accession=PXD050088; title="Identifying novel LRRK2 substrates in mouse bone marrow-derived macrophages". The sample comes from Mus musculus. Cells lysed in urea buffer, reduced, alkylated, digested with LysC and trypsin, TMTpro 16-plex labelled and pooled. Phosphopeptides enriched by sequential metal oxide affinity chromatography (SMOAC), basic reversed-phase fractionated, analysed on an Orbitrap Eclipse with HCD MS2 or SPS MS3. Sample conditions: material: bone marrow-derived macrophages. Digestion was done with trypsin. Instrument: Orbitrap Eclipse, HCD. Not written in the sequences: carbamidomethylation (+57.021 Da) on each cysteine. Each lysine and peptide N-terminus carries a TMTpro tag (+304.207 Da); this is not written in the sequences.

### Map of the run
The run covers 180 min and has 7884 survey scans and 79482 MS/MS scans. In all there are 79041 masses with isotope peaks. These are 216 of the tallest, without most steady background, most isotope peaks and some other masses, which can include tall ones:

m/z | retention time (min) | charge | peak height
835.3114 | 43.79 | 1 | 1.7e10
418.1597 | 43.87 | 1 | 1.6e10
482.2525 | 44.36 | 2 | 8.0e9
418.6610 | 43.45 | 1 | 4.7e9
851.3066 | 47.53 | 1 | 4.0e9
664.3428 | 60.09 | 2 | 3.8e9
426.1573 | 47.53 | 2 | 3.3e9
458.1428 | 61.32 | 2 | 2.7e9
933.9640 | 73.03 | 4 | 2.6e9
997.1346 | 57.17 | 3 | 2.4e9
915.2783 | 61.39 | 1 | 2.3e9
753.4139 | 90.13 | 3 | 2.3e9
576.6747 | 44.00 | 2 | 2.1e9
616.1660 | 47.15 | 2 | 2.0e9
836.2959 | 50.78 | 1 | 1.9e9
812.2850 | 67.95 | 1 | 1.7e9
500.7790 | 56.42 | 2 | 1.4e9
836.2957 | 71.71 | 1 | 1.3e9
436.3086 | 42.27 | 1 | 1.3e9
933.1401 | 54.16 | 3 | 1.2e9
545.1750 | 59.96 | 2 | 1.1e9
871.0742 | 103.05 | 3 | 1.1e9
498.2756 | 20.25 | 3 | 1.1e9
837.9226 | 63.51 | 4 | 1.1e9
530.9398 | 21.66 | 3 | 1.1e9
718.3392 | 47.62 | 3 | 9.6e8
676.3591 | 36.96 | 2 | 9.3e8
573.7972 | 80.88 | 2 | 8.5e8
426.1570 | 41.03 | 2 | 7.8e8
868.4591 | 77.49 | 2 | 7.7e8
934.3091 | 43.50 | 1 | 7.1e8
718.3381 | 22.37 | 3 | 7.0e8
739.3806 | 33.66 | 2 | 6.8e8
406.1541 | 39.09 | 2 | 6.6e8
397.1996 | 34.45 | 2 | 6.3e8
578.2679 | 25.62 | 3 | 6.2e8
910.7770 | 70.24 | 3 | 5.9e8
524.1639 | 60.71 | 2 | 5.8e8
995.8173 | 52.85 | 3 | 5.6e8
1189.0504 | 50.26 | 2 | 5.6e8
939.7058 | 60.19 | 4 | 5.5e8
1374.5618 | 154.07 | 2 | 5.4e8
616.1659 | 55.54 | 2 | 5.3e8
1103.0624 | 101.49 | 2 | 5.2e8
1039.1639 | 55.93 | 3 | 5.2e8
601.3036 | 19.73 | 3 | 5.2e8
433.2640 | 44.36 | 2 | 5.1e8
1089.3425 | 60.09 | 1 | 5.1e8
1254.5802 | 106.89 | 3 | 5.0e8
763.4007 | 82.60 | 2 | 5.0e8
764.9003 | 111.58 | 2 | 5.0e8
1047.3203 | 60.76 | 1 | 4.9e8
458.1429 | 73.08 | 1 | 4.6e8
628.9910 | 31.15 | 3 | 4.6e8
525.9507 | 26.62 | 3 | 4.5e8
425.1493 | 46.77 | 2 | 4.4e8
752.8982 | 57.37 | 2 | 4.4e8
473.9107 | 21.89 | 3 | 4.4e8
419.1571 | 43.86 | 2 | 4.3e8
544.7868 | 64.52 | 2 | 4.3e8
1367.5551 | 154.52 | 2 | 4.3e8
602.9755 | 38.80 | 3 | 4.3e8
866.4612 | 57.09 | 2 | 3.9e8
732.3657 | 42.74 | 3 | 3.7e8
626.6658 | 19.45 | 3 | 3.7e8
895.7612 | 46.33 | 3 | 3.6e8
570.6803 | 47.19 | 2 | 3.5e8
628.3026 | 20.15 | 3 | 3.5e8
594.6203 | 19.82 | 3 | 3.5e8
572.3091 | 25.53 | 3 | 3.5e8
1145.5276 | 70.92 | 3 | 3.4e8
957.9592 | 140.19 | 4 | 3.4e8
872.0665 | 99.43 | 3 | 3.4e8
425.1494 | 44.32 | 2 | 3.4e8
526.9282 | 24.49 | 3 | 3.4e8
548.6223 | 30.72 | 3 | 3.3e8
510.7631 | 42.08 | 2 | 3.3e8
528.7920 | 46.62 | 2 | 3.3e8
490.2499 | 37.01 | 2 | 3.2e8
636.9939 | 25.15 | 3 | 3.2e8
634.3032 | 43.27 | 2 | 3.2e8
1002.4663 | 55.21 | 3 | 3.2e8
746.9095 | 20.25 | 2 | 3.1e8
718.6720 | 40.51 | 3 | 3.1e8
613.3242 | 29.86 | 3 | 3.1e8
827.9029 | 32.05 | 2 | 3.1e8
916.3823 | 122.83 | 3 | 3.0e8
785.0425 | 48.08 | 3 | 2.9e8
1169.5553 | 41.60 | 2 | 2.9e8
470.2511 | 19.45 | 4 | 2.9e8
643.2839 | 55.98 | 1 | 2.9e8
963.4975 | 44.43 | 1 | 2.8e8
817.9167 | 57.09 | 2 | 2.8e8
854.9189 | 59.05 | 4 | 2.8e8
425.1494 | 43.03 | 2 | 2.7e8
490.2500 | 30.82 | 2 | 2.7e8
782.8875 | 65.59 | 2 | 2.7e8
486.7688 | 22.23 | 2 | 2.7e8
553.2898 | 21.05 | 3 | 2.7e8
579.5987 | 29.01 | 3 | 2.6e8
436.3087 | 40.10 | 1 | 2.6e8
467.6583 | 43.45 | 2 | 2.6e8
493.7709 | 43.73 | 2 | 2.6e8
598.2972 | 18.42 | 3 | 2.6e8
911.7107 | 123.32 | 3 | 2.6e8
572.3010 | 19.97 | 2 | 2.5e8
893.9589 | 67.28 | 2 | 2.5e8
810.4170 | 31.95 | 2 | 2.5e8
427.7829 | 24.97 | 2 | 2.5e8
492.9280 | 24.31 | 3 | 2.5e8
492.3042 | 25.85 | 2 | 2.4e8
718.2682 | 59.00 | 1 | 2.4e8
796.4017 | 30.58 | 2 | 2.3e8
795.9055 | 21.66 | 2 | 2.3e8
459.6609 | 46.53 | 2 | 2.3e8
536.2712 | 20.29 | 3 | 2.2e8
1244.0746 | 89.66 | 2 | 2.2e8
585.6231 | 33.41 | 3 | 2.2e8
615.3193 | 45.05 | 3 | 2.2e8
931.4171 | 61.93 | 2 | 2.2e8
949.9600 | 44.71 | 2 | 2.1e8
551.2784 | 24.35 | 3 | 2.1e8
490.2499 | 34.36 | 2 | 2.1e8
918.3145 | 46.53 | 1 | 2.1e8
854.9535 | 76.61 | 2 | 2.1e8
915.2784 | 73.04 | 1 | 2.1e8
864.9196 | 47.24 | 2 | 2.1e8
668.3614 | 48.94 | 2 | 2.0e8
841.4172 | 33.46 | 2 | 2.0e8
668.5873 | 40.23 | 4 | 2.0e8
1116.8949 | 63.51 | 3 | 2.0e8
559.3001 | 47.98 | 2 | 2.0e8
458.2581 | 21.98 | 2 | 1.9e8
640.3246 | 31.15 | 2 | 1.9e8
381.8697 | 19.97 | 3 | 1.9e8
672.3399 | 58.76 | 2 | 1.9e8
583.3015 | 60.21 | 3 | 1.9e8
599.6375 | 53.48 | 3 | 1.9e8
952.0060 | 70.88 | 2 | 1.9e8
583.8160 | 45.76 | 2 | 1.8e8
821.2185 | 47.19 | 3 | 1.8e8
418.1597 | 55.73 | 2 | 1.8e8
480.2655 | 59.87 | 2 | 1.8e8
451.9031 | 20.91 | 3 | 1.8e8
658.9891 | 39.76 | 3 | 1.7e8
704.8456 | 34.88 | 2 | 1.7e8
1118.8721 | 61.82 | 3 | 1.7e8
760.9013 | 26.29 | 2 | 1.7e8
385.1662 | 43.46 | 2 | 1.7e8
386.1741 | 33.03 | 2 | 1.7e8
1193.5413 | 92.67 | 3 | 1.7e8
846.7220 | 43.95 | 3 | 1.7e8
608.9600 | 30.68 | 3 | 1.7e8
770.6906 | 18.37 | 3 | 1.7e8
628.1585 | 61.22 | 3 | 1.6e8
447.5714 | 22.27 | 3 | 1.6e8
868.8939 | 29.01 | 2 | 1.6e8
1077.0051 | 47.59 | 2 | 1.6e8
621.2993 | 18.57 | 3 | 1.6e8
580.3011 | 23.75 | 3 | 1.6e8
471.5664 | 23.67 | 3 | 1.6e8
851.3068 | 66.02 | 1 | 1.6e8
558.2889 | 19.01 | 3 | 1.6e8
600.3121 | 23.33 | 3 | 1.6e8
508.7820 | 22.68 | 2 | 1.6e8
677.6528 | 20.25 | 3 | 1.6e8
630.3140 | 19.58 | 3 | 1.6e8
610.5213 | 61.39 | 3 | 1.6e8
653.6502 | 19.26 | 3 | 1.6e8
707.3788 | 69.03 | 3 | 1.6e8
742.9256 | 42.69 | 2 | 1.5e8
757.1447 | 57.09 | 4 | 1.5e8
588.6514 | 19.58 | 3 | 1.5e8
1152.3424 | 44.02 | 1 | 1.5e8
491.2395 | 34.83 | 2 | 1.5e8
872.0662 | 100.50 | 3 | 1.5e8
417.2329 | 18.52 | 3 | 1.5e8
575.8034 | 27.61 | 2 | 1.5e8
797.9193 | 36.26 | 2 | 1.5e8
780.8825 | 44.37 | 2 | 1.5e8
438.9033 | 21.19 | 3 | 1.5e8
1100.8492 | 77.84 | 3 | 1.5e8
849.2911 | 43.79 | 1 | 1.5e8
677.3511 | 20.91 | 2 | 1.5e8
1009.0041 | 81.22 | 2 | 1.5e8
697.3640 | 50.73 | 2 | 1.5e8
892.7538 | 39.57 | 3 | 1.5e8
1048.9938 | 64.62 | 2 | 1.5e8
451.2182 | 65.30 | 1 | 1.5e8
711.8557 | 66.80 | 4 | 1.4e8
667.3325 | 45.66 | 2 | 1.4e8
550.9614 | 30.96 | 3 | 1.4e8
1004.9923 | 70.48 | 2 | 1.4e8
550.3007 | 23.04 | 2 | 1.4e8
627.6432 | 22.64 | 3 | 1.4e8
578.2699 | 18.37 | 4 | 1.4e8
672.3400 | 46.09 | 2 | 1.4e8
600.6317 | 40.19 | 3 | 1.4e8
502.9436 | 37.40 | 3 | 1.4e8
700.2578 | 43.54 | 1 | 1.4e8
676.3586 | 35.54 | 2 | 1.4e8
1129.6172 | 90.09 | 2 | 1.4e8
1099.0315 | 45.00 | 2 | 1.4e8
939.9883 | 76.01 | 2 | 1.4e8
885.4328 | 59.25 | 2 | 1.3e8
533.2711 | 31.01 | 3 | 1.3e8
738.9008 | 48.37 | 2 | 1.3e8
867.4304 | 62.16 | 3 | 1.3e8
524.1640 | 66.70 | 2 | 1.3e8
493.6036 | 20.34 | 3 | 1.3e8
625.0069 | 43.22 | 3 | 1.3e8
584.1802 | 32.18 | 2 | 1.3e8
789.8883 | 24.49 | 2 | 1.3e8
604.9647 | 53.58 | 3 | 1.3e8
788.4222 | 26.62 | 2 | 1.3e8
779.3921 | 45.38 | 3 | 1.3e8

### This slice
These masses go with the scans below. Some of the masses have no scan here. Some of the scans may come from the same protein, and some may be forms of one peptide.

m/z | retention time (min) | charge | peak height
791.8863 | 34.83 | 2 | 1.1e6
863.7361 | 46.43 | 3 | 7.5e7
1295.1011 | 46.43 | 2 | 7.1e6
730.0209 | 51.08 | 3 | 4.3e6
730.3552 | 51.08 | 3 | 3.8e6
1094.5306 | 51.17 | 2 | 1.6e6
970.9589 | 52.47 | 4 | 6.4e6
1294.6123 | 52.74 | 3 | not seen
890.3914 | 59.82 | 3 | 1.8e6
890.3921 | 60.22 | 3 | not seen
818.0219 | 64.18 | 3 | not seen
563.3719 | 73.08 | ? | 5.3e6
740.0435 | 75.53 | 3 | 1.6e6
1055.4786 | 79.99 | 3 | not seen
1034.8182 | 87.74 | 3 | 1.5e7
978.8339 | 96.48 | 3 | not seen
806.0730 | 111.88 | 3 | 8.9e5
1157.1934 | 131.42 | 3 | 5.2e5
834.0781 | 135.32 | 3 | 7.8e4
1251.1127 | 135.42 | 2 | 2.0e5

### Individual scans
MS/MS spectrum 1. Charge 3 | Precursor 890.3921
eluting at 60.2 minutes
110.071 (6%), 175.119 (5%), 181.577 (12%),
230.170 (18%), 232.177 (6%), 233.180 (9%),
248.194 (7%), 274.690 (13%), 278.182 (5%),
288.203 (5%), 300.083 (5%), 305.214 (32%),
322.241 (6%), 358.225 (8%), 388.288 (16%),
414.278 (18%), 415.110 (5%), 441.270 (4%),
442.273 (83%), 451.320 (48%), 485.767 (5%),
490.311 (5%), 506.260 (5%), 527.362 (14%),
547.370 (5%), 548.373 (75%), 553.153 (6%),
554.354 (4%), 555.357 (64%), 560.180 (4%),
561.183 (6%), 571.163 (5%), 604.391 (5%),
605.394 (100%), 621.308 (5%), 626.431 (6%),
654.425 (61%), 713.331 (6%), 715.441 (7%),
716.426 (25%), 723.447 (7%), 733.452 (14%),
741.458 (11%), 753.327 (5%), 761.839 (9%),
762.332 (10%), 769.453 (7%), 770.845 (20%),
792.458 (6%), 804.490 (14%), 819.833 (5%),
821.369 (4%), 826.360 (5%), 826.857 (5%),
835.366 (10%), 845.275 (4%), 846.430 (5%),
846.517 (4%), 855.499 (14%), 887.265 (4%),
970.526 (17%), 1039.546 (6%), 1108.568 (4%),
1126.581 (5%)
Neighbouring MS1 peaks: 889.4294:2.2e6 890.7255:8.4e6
Peptide call: HIVSNDS[Phospho]SDS[Phospho]DDEAQGPK - tentative, 50% / HIVSNDSS[Phospho]DS[Phospho]DDEAQGPK - tentative, 50%
The peaks do not settle the modification site.
Marked peaks (best match):
110.071	H immonium
274.690	y2++
278.182	b2++
305.214	tag ion
414.278	a1
442.273	b1
451.320	y1
485.767	b6++
527.362	a2
548.373	y2
555.357	b2
605.394	y3
621.308	b9-H3PO4++
626.431	a3
654.425	b3
715.441	y4-H2O
716.426	y4-NH3
723.447	b4-H2O
733.452	y4
741.458	b4
804.490	y5
819.833	b12-H3PO4++
855.499	b5
970.526	b6
1039.546	b7-H3PO4
1126.581	b8-H3PO4

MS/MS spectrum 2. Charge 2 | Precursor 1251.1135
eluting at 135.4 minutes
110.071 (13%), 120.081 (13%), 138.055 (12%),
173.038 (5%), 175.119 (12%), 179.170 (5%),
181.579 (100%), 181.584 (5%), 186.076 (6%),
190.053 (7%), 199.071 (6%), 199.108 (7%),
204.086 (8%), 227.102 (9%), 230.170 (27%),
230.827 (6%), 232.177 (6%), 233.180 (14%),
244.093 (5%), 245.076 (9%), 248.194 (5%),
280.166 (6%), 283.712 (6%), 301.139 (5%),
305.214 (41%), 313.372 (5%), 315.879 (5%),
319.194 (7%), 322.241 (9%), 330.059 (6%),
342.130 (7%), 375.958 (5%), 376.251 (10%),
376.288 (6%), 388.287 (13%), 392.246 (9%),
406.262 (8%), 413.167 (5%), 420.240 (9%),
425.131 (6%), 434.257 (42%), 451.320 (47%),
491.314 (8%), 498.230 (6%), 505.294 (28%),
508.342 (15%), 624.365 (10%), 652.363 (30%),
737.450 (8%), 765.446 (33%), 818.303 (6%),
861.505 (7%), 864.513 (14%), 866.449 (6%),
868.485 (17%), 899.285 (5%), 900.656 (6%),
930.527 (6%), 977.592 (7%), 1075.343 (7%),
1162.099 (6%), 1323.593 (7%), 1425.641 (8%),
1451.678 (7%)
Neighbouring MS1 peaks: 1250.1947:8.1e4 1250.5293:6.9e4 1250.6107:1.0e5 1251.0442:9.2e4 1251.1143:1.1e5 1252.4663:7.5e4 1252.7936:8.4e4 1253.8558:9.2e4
Peptide call: EAFLVLS[Phospho]DEEDLSCGK selected as M+1 - fairly confident, 95%
Marked peaks:
120.081	F immonium
305.214	tag ion
406.262	a1
434.257	b1
451.320	y1
491.314	y2-NH3
505.294	b2
508.342	y2
624.365	a3
652.363	b3
737.450	a4
765.446	b4
864.513	b5
868.485	y5
977.592	b6
1425.641	y10-H3PO4

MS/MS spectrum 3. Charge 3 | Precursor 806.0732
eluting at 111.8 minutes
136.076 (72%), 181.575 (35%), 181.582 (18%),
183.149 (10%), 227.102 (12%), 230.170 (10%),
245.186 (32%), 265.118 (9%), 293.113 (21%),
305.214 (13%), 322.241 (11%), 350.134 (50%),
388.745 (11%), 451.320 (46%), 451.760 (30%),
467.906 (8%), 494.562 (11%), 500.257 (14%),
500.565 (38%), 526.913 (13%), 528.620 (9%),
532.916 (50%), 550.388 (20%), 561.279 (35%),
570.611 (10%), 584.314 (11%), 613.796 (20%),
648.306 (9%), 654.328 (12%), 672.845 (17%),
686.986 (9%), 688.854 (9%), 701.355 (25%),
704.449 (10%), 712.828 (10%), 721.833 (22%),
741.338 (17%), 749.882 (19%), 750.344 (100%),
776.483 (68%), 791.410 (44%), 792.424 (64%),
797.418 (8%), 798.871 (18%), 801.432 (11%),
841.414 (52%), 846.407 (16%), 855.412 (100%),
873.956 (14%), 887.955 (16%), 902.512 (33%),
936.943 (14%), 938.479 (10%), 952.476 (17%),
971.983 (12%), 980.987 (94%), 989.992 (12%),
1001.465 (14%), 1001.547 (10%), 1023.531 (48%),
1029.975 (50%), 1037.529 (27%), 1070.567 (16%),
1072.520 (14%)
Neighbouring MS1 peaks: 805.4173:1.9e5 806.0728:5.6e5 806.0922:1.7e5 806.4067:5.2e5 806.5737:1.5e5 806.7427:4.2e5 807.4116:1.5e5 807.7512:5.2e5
Peptide call: SRRES[Phospho]PESEGPIYEGLIL - confident, 98%
Marked peaks:
136.076	Y immonium
227.102	internal-PE
245.186	y2
265.118	internal-YE-CO
293.113	internal-YE
305.214	tag ion
350.134	internal-YEG
451.760	b5-H3PO4++
613.796	b7++
648.306	b8-H2O++
672.845	b9-H3PO4++
701.355	b10-H3PO4++
704.449	b3
712.828	b9-H2O++
721.833	b9++
741.338	b10-H2O++
749.882	b11-H3PO4++
750.344	b10++
798.871	b11++
846.407	b12-H2O++
855.412	b12++
887.955	b13-H3PO4++
902.512	b5-H3PO4
936.943	b13++
952.476	b14-H3PO4++
980.987	b15-H3PO4++
1001.465	b14++
1029.975	b15++
1037.529	b16-H3PO4++

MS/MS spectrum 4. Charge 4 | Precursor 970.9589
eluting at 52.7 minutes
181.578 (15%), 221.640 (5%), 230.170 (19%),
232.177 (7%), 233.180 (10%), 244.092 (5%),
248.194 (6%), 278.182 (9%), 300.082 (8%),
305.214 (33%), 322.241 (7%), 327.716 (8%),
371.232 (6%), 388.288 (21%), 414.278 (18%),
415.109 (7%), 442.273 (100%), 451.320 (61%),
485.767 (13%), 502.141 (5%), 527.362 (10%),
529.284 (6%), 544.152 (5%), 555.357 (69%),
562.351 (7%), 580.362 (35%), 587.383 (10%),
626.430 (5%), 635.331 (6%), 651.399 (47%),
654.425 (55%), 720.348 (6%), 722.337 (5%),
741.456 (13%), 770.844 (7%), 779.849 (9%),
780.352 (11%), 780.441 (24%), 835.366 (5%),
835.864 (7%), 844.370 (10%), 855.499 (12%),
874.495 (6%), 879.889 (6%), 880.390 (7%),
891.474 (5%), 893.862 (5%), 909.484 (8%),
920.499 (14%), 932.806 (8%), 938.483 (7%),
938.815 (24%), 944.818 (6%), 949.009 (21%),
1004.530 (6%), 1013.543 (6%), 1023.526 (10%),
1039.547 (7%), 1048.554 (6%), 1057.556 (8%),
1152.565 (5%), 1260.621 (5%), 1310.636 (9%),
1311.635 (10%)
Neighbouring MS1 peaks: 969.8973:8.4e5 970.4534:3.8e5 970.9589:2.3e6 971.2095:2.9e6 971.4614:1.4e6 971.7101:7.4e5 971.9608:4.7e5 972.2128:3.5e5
Peptide call: HIVSNDSS[Phospho]DSDDEAQGPKGTENEEAEK - tentative, 50% / HIVSNDSSDS[Phospho]DDEAQGPKGTENEEAEK - tentative, 45%
The peaks do not settle the modification site.
Marked peaks (best match):
221.640	b1++
244.092	internal-EN
278.182	b2++
305.214	tag ion
327.716	b3++
371.232	b4++
414.278	a1
442.273	b1
451.320	y1
485.767	b6++
527.362	a2
529.284	b7++
555.357	b2
562.351	y2-H2O
580.362	y2
587.383	internal-GPK
626.430	a3
651.399	y3
654.425	b3
722.337	b11-H3PO4++
741.456	b4
779.849	b12-H3PO4++
780.352	b12-H3PO4++ isotope
780.441	y4
844.370	b13-H3PO4++
855.499	b5
879.889	b14-H3PO4++
880.390	b14-H3PO4++ isotope
891.474	y5-H2O
909.484	y5
920.499	y11++
949.009	y12++
1004.530	y13-NH3++
1023.526	y6
1039.547	b7-H2O
1048.554	y14++
1057.556	b7
1152.565	y7
1310.636	y9
1311.635	y9 isotope

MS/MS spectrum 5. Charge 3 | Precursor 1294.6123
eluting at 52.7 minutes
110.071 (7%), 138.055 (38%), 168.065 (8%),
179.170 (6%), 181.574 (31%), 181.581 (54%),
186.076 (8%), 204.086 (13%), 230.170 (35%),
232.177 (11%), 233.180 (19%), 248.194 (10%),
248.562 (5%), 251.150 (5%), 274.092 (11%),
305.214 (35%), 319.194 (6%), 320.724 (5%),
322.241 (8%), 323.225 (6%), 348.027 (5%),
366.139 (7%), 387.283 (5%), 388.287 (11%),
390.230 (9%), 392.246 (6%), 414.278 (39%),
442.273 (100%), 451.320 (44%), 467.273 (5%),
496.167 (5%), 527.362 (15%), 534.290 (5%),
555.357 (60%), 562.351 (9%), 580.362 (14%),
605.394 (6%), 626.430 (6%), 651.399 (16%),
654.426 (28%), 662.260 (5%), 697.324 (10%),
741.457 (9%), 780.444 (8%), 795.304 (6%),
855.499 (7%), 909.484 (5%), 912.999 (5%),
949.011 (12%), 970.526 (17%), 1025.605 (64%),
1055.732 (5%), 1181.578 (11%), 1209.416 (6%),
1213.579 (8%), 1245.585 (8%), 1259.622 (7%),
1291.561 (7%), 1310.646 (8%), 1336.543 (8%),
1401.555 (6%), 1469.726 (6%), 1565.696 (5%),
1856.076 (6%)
Peptide call: HIVSNDSSDS[Phospho]DDEAQGPKGTENEEAEK selected as M+1 - leaning, 75% / HIVSNDS[Phospho]SDSDDEAQGPKGTENEEAEK selected as M+1 - doubtful, 10% / HIVSNDSS[Phospho]DSDDEAQGPKGTENEEAEK selected as M+1 - doubtful, 10%
The peaks do not settle the modification site.
Marked peaks (best match):
110.071	H immonium
305.214	tag ion
414.278	a1
442.273	b1
451.320	y1
527.362	a2
555.357	b2
562.351	y2-H2O
580.362	y2
626.430	a3
651.399	y3
654.426	b3
741.457	b4
780.444	y4
855.499	b5
909.484	y5
949.011	y12++
970.526	b6
1259.622	b9
1310.646	y9

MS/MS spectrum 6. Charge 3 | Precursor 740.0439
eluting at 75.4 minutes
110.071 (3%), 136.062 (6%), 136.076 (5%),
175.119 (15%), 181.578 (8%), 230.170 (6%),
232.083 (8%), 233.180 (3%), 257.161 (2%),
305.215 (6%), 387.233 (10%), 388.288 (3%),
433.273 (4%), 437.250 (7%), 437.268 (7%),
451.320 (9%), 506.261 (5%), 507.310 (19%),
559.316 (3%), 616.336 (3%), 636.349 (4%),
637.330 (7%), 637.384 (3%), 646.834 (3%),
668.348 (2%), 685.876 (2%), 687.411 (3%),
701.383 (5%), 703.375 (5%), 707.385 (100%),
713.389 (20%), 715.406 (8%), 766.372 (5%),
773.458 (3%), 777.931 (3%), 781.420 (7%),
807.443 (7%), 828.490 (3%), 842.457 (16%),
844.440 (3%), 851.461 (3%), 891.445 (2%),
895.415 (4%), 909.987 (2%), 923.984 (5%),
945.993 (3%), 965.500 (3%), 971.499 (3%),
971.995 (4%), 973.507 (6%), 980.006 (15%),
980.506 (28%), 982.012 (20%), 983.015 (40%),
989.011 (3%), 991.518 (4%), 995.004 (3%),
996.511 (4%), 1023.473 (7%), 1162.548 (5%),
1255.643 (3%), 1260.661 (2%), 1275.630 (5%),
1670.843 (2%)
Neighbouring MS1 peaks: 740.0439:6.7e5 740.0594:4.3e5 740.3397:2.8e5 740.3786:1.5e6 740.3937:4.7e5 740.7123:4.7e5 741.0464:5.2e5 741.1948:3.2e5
Peptide call: QGS[Phospho]GVILRQEEAEYVR - confident, 99%
Marked peaks:
136.076	Y immonium
175.119	y1
257.161	y2-NH3
305.215	tag ion
433.273	b1
437.250	y3
559.316	b3-H3PO4
616.336	b4-H3PO4
637.330	y5
646.834	y10++
703.375	y11++
707.385	precursor-H3PO4+++
715.406	b5-H3PO4
766.372	y6
777.931	b12-H3PO4++
781.420	y13++
828.490	b6-H3PO4
842.457	b13-H3PO4++
844.440	y15-H3PO4++
891.445	b13++
895.415	y7
923.984	b14-H3PO4++
1023.473	y8
1162.548	y9-NH3
1275.630	y10-NH3

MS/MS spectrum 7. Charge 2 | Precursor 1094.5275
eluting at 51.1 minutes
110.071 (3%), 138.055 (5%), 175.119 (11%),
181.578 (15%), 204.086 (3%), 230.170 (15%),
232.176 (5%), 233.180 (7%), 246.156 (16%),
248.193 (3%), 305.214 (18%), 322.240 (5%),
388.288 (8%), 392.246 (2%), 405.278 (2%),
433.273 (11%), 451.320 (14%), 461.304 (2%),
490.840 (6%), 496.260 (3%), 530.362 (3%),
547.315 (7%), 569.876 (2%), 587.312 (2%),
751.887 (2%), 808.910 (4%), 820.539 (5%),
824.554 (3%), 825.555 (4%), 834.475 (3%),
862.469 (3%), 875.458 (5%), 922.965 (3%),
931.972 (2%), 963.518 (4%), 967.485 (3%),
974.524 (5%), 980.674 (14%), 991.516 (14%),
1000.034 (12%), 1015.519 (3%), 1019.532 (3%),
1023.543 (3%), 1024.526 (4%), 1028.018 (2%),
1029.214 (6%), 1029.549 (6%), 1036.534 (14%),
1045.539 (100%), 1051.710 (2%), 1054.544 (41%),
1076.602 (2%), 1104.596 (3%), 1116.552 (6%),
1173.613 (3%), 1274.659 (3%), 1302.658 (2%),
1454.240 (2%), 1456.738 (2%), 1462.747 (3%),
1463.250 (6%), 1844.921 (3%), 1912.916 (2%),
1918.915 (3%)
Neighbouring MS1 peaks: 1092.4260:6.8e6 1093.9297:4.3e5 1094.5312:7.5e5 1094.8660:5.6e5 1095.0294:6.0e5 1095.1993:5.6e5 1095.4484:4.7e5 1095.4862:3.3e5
Peptide call: QNPSRCS[Phospho]VSLSNVEAR - leaning, 65% / QNPS[Phospho]RCSVSLSNVEAR - doubtful, 35%
The peaks do not settle the modification site.
Marked peaks (best match):
175.119	y1
246.156	y2
305.214	tag ion
405.278	a1
433.273	b1
547.315	b2
751.887	b11-H3PO4++
808.910	b12-H3PO4++
875.458	y8
922.965	b14-H3PO4++
974.524	y9
1045.539	precursor-H3PO4++
1116.552	b7-H3PO4
1302.658	b9-H3PO4
1844.921	b14-H3PO4

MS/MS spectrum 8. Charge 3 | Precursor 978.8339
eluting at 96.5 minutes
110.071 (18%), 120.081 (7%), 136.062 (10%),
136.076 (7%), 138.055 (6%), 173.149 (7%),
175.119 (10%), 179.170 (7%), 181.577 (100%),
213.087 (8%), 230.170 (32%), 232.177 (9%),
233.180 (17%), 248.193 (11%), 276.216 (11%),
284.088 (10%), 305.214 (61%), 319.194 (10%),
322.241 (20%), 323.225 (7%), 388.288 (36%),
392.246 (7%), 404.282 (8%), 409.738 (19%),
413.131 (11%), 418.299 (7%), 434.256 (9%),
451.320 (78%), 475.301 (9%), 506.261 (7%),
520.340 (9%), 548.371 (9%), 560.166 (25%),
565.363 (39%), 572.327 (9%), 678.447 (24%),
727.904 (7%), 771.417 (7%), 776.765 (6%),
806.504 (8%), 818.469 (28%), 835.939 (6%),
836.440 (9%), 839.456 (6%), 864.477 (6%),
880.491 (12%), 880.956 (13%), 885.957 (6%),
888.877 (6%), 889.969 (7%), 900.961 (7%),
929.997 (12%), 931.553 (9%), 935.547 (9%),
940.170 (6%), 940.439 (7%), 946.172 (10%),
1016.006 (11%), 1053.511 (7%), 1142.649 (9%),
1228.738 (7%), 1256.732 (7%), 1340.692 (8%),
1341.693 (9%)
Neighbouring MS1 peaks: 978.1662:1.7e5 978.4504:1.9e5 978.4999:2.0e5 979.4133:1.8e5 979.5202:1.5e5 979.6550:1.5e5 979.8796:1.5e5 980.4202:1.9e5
Peptide call: IREDLPNLESSEET[Phospho]EQINK selected as M+2 - tentative, 45% / IREDLPNLES[Phospho]SEETEQINK selected as M+2 - doubtful, 25% / IREDLPNLESS[Phospho]EETEQINK selected as M+2 - doubtful, 25%
The peaks do not settle the modification site.
Marked peaks (best match):
305.214	tag ion
409.738	b4++
418.299	b1
451.320	y1
565.363	y2
678.447	y3
771.417	b11-NH3++
806.504	y4
818.469	b4
835.939	b12-NH3++
836.440	b12-NH3++ isotope
931.553	b5
935.547	y5
1142.649	b7

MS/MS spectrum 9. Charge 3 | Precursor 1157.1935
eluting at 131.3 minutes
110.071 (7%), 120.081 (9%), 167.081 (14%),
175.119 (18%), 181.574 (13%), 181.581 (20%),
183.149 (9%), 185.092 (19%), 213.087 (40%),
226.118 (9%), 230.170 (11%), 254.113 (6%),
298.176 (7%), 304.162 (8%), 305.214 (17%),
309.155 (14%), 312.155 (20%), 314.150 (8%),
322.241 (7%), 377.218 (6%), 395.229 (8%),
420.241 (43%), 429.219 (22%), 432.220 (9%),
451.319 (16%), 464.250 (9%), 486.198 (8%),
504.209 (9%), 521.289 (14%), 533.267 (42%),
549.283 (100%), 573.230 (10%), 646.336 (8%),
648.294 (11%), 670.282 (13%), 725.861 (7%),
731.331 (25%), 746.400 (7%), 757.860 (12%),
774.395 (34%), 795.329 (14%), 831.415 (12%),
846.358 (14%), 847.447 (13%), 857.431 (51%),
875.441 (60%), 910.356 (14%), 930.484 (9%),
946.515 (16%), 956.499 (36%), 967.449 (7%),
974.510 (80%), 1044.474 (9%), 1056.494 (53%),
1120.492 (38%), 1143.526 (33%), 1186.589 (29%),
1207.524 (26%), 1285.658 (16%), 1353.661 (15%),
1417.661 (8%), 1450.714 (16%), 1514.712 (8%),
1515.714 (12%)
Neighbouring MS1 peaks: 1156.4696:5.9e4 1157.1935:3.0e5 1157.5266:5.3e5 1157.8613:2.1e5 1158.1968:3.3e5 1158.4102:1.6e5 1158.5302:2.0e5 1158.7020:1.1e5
Peptide call: DEPQTVPDVPSFGDS[Phospho]PPLSPIDM[Oxidation]DTQER - leaning, 70% / DEPQTVPDVPS[Phospho]FGDSPPLSPIDM[Oxidation]DTQER - doubtful, 25%
The peaks do not settle the modification site.
Marked peaks (best match):
120.081	F immonium
167.081	internal-PS-H2O
175.119	y1
185.092	internal-PS
213.087	internal-PD
226.118	internal-PQ
298.176	internal-TVP
304.162	y2
305.214	tag ion
312.155	internal-VPD
395.229	internal-PPLS
420.241	b1
432.220	y3
504.209	internal-PSFGD
521.289	a2
533.267	y4
549.283	b2
646.336	b3
648.294	y5
725.861	y13-CH4SO++
731.331	y6-CH4SO
746.400	a4
757.860	y13++
774.395	b4
795.329	y6
846.358	y7-CH4SO
847.447	a5
857.431	b5-H2O
875.441	b5
910.356	y7
946.515	a6
956.499	b6-H2O
974.510	b6
1056.494	y9-CH4SO
1120.492	y9
1143.526	y10-CH4SO
1186.589	b8
1207.524	y10
1285.658	b9
1353.661	y12-CH4SO
1417.661	y12
1450.714	y13-CH4SO
1514.712	y13
1515.714	y13 isotope

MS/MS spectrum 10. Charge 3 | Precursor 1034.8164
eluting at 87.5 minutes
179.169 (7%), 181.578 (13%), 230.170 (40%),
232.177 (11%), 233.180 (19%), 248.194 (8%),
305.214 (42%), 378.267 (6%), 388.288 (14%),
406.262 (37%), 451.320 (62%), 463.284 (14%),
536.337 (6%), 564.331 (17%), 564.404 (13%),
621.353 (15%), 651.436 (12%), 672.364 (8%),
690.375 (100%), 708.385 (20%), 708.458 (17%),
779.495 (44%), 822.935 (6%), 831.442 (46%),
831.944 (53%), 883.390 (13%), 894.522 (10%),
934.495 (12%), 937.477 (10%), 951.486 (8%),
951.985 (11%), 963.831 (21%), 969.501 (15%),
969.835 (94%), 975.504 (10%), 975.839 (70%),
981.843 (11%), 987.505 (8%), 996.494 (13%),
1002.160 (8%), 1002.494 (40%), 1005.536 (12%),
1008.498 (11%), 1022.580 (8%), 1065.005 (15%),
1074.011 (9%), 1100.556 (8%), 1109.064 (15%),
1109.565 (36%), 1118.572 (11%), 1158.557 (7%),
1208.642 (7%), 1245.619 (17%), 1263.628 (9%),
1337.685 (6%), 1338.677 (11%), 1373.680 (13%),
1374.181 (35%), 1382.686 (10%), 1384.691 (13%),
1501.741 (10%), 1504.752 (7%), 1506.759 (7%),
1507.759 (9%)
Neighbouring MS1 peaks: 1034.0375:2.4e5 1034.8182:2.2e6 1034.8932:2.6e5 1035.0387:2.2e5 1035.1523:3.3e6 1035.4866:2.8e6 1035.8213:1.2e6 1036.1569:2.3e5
Peptide call: TGTGS[Phospho]PFAGNS[Phospho]PAREGEQDAGSLK - confident, 99%
Marked peaks:
305.214	tag ion
378.267	a1
406.262	b1
451.320	y1
463.284	b2
536.337	a3
564.331	b3
564.404	y2
621.353	b4
651.436	y3
690.375	b5-H3PO4
708.458	y4
779.495	y5
822.935	y13-NH3++
831.442	y13++
831.944	y13++ isotope
883.390	b14++
894.522	y6
934.495	b7-H3PO4
951.486	y16-H3PO4++
951.985	y16-H3PO4++ isotope
1002.160	precursor-H3PO4+++
1005.536	b8-H3PO4
1022.580	y7
1109.064	y19-H3PO4++
1109.565	y19-H3PO4++ isotope
1208.642	y9
1337.685	y10

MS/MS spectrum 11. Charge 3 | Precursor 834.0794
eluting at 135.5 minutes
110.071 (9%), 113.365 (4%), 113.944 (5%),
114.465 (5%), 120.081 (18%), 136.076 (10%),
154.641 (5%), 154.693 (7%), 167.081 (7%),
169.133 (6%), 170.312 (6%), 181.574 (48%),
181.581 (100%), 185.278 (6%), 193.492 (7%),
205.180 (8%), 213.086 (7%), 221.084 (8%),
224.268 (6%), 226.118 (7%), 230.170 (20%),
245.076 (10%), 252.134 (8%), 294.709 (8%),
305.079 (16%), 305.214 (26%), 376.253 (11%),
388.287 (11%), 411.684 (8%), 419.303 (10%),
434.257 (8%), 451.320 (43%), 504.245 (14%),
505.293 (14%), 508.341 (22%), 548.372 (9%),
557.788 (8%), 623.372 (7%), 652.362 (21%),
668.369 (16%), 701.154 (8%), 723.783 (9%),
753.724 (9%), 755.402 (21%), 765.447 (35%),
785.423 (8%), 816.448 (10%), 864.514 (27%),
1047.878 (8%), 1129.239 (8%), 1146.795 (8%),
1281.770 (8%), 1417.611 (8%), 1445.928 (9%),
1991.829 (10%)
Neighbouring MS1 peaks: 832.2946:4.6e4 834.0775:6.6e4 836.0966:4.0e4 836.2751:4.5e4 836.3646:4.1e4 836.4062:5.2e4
Peptide call: EAFLVLS[Phospho]DEEDLSCGK - confident, 98%
Marked peaks:
120.081	F immonium
305.214	tag ion
434.257	b1
451.320	y1
505.293	b2
508.341	y2
652.362	b3
668.369	y3
755.402	y4
765.447	b4
864.514	b5

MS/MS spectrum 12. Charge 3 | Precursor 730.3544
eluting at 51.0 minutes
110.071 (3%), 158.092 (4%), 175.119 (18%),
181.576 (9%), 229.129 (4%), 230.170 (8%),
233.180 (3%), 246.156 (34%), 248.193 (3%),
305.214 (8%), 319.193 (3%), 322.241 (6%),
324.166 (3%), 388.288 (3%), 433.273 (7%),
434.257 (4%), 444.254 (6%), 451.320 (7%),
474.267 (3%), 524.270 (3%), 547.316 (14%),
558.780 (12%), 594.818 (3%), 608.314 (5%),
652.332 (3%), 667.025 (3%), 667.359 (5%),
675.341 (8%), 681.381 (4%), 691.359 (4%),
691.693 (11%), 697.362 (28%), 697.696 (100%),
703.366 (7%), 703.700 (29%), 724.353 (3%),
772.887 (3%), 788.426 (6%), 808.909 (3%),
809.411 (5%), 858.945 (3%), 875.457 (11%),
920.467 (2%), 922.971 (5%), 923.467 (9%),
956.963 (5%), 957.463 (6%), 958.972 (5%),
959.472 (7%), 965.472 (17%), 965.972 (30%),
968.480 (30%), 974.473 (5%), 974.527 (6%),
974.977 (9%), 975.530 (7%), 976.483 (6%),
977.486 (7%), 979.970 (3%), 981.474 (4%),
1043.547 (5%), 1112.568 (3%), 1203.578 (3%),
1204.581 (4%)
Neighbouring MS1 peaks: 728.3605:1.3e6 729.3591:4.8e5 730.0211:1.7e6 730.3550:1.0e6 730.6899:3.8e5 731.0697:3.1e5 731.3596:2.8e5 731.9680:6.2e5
Peptide call: QNPSRCS[Phospho]VSLSNVEAR selected as M+1 - confident, 98%
Marked peaks:
158.092	y1-NH3
175.119	y1
229.129	y2-NH3
246.156	y2
305.214	tag ion
433.273	b1
444.254	b5++
474.267	y4
524.270	b6++
547.316	b2
558.780	b7-H3PO4++
608.314	b8-H3PO4++
675.341	y6
697.362	precursor-H3PO4+++
697.696	precursor-H3PO4+++ isotope
788.426	y7
808.909	b12-H3PO4++
809.411	b12-H3PO4++ isotope
875.457	y8
922.971	b14-H3PO4++
923.467	b14-H3PO4++ isotope
974.527	y9
975.530	y9 isotope
1043.547	y10-H3PO4
1203.578	y11-H3PO4
1204.581	y11-H3PO4 isotope

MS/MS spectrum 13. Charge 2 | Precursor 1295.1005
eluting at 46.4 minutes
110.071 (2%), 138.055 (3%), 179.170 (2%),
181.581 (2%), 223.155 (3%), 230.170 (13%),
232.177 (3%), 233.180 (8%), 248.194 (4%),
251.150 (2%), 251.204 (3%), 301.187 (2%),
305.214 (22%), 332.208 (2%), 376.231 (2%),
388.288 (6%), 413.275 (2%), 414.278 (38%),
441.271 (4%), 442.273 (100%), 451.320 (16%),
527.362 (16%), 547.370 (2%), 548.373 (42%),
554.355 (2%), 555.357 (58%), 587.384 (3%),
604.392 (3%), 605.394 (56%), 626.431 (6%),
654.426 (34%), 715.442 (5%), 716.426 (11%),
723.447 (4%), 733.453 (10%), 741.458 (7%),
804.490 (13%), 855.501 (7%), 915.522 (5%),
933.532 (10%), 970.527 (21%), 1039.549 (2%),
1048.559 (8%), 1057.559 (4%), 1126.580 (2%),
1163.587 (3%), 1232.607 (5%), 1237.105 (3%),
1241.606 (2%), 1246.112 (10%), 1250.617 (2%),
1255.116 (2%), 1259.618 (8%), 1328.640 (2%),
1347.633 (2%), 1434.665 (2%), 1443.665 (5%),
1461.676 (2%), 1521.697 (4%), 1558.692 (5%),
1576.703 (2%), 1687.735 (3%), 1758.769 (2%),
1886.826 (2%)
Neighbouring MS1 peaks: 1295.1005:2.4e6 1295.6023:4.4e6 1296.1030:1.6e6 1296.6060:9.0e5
Peptide call: HIVSNDSSDS[Phospho]DDEAQGPK - fairly confident, 90% / HIVSNDSS[Phospho]DSDDEAQGPK - doubtful, 5%
The peaks do not settle the modification site.
Marked peaks (best match):
110.071	H immonium
305.214	tag ion
414.278	a1
442.273	b1
451.320	y1
527.362	a2
548.373	y2
555.357	b2
587.384	y3-H2O
605.394	y3
626.431	a3
654.426	b3
715.442	y4-H2O
716.426	y4-NH3
723.447	b4-H2O
733.453	y4
741.458	b4
804.490	y5
855.501	b5
915.522	y6-H2O
933.532	y6
970.527	b6
1039.549	b7-H2O
1048.559	y7
1057.559	b7
1126.580	b8-H2O
1163.587	y8
1232.607	y9-H3PO4
1241.606	b9-H2O
1246.112	precursor-H3PO4++
1259.618	b9
1328.640	b10-H3PO4
1347.633	y10-H3PO4
1434.665	y11-H3PO4
1443.665	b11-H3PO4
1521.697	y12-H3PO4
1558.692	b12-H3PO4
1687.735	b13-H3PO4
1758.769	b14-H3PO4
1886.826	b15-H3PO4

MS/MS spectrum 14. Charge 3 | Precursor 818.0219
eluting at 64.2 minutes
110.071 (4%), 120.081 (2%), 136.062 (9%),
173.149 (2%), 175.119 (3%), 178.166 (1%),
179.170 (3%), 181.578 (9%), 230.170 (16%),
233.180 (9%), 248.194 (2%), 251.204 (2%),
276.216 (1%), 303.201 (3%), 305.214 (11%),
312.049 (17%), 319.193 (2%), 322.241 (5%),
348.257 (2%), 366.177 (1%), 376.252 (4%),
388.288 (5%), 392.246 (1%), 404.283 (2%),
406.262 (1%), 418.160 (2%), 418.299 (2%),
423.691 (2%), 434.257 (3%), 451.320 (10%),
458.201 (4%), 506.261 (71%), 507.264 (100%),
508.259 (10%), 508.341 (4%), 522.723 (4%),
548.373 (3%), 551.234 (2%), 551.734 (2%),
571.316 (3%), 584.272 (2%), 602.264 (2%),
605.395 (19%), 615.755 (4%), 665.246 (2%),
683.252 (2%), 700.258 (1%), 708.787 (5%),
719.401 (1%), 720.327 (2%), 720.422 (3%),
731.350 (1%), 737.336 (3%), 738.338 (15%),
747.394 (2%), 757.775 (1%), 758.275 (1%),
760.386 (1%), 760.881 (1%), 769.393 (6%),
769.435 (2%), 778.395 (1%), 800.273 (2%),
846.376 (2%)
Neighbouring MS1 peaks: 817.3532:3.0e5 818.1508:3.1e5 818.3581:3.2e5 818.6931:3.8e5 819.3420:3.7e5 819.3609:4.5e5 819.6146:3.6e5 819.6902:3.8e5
Peptide call: EHCDS[Phospho]EGEADAFDPGK - confident, 99%
Marked peaks:
110.071	H immonium
120.081	F immonium
303.201	y3++
305.214	tag ion
366.177	b3++
406.262	a1
423.691	b4++
434.257	b1
451.320	y1
458.201	b5-H3PO4++
508.341	y2
522.723	b6-H3PO4++
551.234	b7-H3PO4++
551.734	b7-H3PO4++ isotope
571.316	b2
605.395	y3
615.755	b8-H3PO4++
700.258	b9++
708.787	b10-H3PO4++
720.422	y4
731.350	b3
757.775	b10++
758.275	b10++ isotope
846.376	b4

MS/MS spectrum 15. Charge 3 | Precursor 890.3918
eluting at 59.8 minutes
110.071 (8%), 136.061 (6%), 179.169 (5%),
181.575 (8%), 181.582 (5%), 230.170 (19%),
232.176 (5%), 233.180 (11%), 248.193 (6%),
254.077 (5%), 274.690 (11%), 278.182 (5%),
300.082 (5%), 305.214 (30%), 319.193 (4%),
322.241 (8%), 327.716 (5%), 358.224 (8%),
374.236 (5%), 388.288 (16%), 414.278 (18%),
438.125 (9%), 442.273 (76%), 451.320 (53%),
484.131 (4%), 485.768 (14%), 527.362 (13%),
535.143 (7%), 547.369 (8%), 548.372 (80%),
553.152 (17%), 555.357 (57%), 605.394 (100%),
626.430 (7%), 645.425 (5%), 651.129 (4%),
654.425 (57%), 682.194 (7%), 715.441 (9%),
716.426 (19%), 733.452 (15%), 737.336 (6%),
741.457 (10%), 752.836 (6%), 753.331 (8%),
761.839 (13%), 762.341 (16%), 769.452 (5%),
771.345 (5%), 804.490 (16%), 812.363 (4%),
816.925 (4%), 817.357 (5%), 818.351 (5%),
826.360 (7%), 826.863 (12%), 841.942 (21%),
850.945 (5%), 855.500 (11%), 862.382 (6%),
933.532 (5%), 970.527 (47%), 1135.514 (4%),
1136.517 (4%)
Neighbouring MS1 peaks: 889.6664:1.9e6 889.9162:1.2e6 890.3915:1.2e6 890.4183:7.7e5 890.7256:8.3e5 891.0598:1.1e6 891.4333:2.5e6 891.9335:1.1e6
Peptide call: HIVSNDSS[Phospho]DS[Phospho]DDEAQGPK - tentative, 45% / HIVSNDS[Phospho]S[Phospho]DSDDEAQGPK - doubtful, 25% / HIVSNDS[Phospho]SDS[Phospho]DDEAQGPK - doubtful, 25%
The peaks do not settle the modification site.
Marked peaks (best match):
110.071	H immonium
274.690	y2++
278.182	b2++
305.214	tag ion
327.716	b3++
414.278	a1
442.273	b1
451.320	y1
485.768	b6++
527.362	a2
548.372	y2
555.357	b2
605.394	y3
626.430	a3
654.425	b3
715.441	y4-H2O
716.426	y4-NH3
733.452	y4
741.457	b4
804.490	y5
855.500	b5
933.532	y6
970.527	b6

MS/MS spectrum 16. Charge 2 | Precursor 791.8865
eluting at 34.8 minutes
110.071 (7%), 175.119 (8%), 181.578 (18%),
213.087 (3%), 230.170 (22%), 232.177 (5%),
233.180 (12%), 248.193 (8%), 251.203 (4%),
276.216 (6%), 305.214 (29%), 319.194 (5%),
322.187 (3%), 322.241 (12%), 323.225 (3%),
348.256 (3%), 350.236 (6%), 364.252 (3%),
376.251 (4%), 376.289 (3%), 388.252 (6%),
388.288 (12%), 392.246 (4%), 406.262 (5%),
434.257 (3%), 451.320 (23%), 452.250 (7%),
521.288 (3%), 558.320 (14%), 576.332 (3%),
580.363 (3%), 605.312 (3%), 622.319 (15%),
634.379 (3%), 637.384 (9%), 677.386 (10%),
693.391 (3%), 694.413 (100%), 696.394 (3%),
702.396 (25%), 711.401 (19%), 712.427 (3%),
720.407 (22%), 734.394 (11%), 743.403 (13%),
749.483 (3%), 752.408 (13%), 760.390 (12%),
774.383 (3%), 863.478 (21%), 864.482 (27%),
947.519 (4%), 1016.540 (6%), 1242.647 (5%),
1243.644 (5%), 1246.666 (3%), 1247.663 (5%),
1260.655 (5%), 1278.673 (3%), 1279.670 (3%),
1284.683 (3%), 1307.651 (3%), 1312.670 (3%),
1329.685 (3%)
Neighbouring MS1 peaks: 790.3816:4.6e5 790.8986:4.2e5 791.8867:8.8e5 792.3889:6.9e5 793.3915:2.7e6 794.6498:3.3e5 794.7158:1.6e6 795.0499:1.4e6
Peptide call: M[Oxidation]ST[Phospho]PEGEK - tentative, 60% / M[Oxidation]S[Phospho]TPEGEK - doubtful, 15%
The peaks do not settle the modification site.
Marked peaks (best match):
305.214	tag ion
451.320	y1
452.250	b1
580.363	y2
622.319	b3-H3PO4
637.384	y3
863.478	y5

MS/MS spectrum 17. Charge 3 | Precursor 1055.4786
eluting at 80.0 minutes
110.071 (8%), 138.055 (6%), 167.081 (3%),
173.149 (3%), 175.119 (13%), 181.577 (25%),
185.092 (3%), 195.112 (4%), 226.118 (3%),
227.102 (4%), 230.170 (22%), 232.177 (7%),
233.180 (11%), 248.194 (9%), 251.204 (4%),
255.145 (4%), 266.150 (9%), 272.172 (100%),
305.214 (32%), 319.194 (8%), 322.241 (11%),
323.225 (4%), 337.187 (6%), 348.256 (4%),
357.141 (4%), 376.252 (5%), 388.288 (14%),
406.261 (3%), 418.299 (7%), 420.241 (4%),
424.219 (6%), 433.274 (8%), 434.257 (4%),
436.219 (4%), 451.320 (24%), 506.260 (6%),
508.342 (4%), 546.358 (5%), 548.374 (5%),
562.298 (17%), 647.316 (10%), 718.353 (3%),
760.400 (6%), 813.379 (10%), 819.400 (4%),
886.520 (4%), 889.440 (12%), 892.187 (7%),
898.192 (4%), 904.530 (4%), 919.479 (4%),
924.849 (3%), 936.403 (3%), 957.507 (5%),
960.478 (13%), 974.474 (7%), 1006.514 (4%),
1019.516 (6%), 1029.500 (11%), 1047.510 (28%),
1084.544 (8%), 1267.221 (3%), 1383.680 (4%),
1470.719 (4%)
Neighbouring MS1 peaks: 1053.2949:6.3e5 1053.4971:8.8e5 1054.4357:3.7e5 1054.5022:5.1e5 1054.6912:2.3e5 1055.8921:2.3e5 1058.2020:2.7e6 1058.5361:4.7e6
Peptide call: PCPTEASPPAASPSGDSS[Phospho]PPATAPYDPR - tentative, 60% / PCPTEASPPAASPSGDS[Phospho]SPPATAPYDPR - doubtful, 15% / PCPTEASPPAASPS[Phospho]GDSSPPATAPYDPR - doubtful, 10%
The peaks do not settle the modification site.
Marked peaks (best match):
167.081	internal-SP-H2O
175.119	y1
185.092	internal-SP
195.112	internal-PP
255.145	y2-NH3
266.150	internal-PPA
272.172	y2
305.214	tag ion
337.187	internal-PPAA
357.141	internal-PSGD
424.219	internal-PPAAS
562.298	b2
647.316	y5
718.353	y6
760.400	b4
819.400	y7
889.440	b5
960.478	b6
1019.516	a7
1029.500	b7-H2O
1047.510	b7
1084.544	y10
1383.680	b11
1470.719	b12

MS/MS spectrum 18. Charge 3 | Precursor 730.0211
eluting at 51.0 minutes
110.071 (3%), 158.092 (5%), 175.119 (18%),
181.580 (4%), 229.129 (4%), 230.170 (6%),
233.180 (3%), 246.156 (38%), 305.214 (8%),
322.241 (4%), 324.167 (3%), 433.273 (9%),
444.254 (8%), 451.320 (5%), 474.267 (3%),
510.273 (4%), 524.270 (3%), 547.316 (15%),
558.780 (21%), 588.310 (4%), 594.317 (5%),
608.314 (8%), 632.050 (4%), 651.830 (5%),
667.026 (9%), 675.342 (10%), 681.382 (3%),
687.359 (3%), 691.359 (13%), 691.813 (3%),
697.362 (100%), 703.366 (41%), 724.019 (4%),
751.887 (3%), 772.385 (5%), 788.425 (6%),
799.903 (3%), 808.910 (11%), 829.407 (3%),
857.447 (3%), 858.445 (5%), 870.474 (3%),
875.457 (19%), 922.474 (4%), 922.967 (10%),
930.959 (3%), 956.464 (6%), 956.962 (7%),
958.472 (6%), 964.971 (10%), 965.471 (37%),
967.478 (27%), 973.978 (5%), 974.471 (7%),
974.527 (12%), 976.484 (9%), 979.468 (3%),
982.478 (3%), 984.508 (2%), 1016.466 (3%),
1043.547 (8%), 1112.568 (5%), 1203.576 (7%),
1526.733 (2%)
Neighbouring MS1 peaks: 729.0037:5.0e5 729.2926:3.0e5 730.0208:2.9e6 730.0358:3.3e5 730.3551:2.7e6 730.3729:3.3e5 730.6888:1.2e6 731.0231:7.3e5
Peptide call: QNPSRCS[Phospho]VSLSNVEAR - confident, 99%
Marked peaks:
158.092	y1-NH3
175.119	y1
229.129	y2-NH3
246.156	y2
305.214	tag ion
433.273	b1
444.254	b5++
474.267	y4
524.270	b6++
547.316	b2
558.780	b7-H3PO4++
588.310	y5
608.314	b8-H3PO4++
651.830	b9-H3PO4++
675.342	y6
691.813	b9-H2O++
697.362	precursor-H3PO4+++
724.019	precursor-H2O+++
751.887	b11-H3PO4++
772.385	y14-H3PO4++
788.425	y7
808.910	b12-H3PO4++
829.407	y15-H3PO4++
857.447	y8-H2O
870.474	b5-NH3
875.457	y8
922.967	b14-H3PO4++
974.527	y9
1043.547	y10-H3PO4
1203.576	y11-H3PO4

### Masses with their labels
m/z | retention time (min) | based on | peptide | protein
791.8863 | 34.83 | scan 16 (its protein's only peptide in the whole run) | M[Oxidation]ST[Phospho]PEGEK (uncertain) | Atf7ip, if the peptide is right (rests on one peptide)
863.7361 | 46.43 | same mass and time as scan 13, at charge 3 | HIVSNDSSDS[Phospho]DDEAQGPK (site uncertain) | Pla2g4a
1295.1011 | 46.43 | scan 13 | HIVSNDSSDS[Phospho]DDEAQGPK (site uncertain) | Pla2g4a
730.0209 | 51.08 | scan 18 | QNPSRCS[Phospho]VSLSNVEAR | Pla2g4a
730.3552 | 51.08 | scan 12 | QNPSRCS[Phospho]VSLSNVEAR selected as M+1 | Pla2g4a
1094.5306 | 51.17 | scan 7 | QNPSRCS[Phospho]VSLSNVEAR (site uncertain) | Pla2g4a
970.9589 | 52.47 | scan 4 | HIVSNDSS[Phospho]DSDDEAQGPKGTENEEAEK (site uncertain) | Pla2g4a
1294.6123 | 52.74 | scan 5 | HIVSNDSSDS[Phospho]DDEAQGPKGTENEEAEK selected as M+1 (site uncertain) | Pla2g4a
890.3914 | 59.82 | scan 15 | HIVSNDSS[Phospho]DS[Phospho]DDEAQGPK (site uncertain) | Pla2g4a
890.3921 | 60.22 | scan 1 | HIVSNDS[Phospho]SDS[Phospho]DDEAQGPK (site uncertain) | Pla2g4a
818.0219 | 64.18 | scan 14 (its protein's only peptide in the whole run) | EHCDS[Phospho]EGEADAFDPGK | Brd9 (rests on one peptide)
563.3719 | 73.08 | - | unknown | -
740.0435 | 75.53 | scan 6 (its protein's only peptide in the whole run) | QGS[Phospho]GVILRQEEAEYVR | Crk (rests on one peptide)
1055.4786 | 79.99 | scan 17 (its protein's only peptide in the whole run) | PCPTEASPPAASPSGDSS[Phospho]PPATAPYDPR (site uncertain) | Zc3h4 (rests on one peptide)
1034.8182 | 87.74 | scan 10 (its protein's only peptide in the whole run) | TGTGS[Phospho]PFAGNS[Phospho]PAREGEQDAGSLK | Zc3h4 (rests on one peptide)
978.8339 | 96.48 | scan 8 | IREDLPNLESSEET[Phospho]EQINK selected as M+2 (site uncertain) | Vps35
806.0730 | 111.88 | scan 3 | SRRES[Phospho]PESEGPIYEGLIL | Vps35
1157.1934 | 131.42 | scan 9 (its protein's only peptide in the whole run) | DEPQTVPDVPSFGDS[Phospho]PPLSPIDM[Oxidation]DTQER (site uncertain) | Jund (rests on one peptide)
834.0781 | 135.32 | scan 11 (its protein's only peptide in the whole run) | EAFLVLS[Phospho]DEEDLSCGK | Atf7ip (rests on one peptide)
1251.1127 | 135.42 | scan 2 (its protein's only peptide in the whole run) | EAFLVLS[Phospho]DEEDLSCGK selected as M+1 | Atf7ip (rests on one peptide)

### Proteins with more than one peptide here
- Scans 1, 4, 5, 7, 12, 13, 15 and 18: 3 peptides of Cytosolic phospholipase A2 (Pla2g4a, P47713). These scans cover residues 428-454 and 720-735 of its 748 residues.
- Scans 3 and 8: 2 peptides of Vacuolar protein sorting-associated protein 35 (Vps35, Q9EQH3). These scans cover residues 750-768 and 779-796 of its 796 residues.
- Scans 10 and 17: 2 peptides of Zinc finger CCCH domain-containing protein 4 (Zc3h4, Q6ZPZ3). These scans cover residues 1098-1125 and 1266-1289 of its 1304 residues.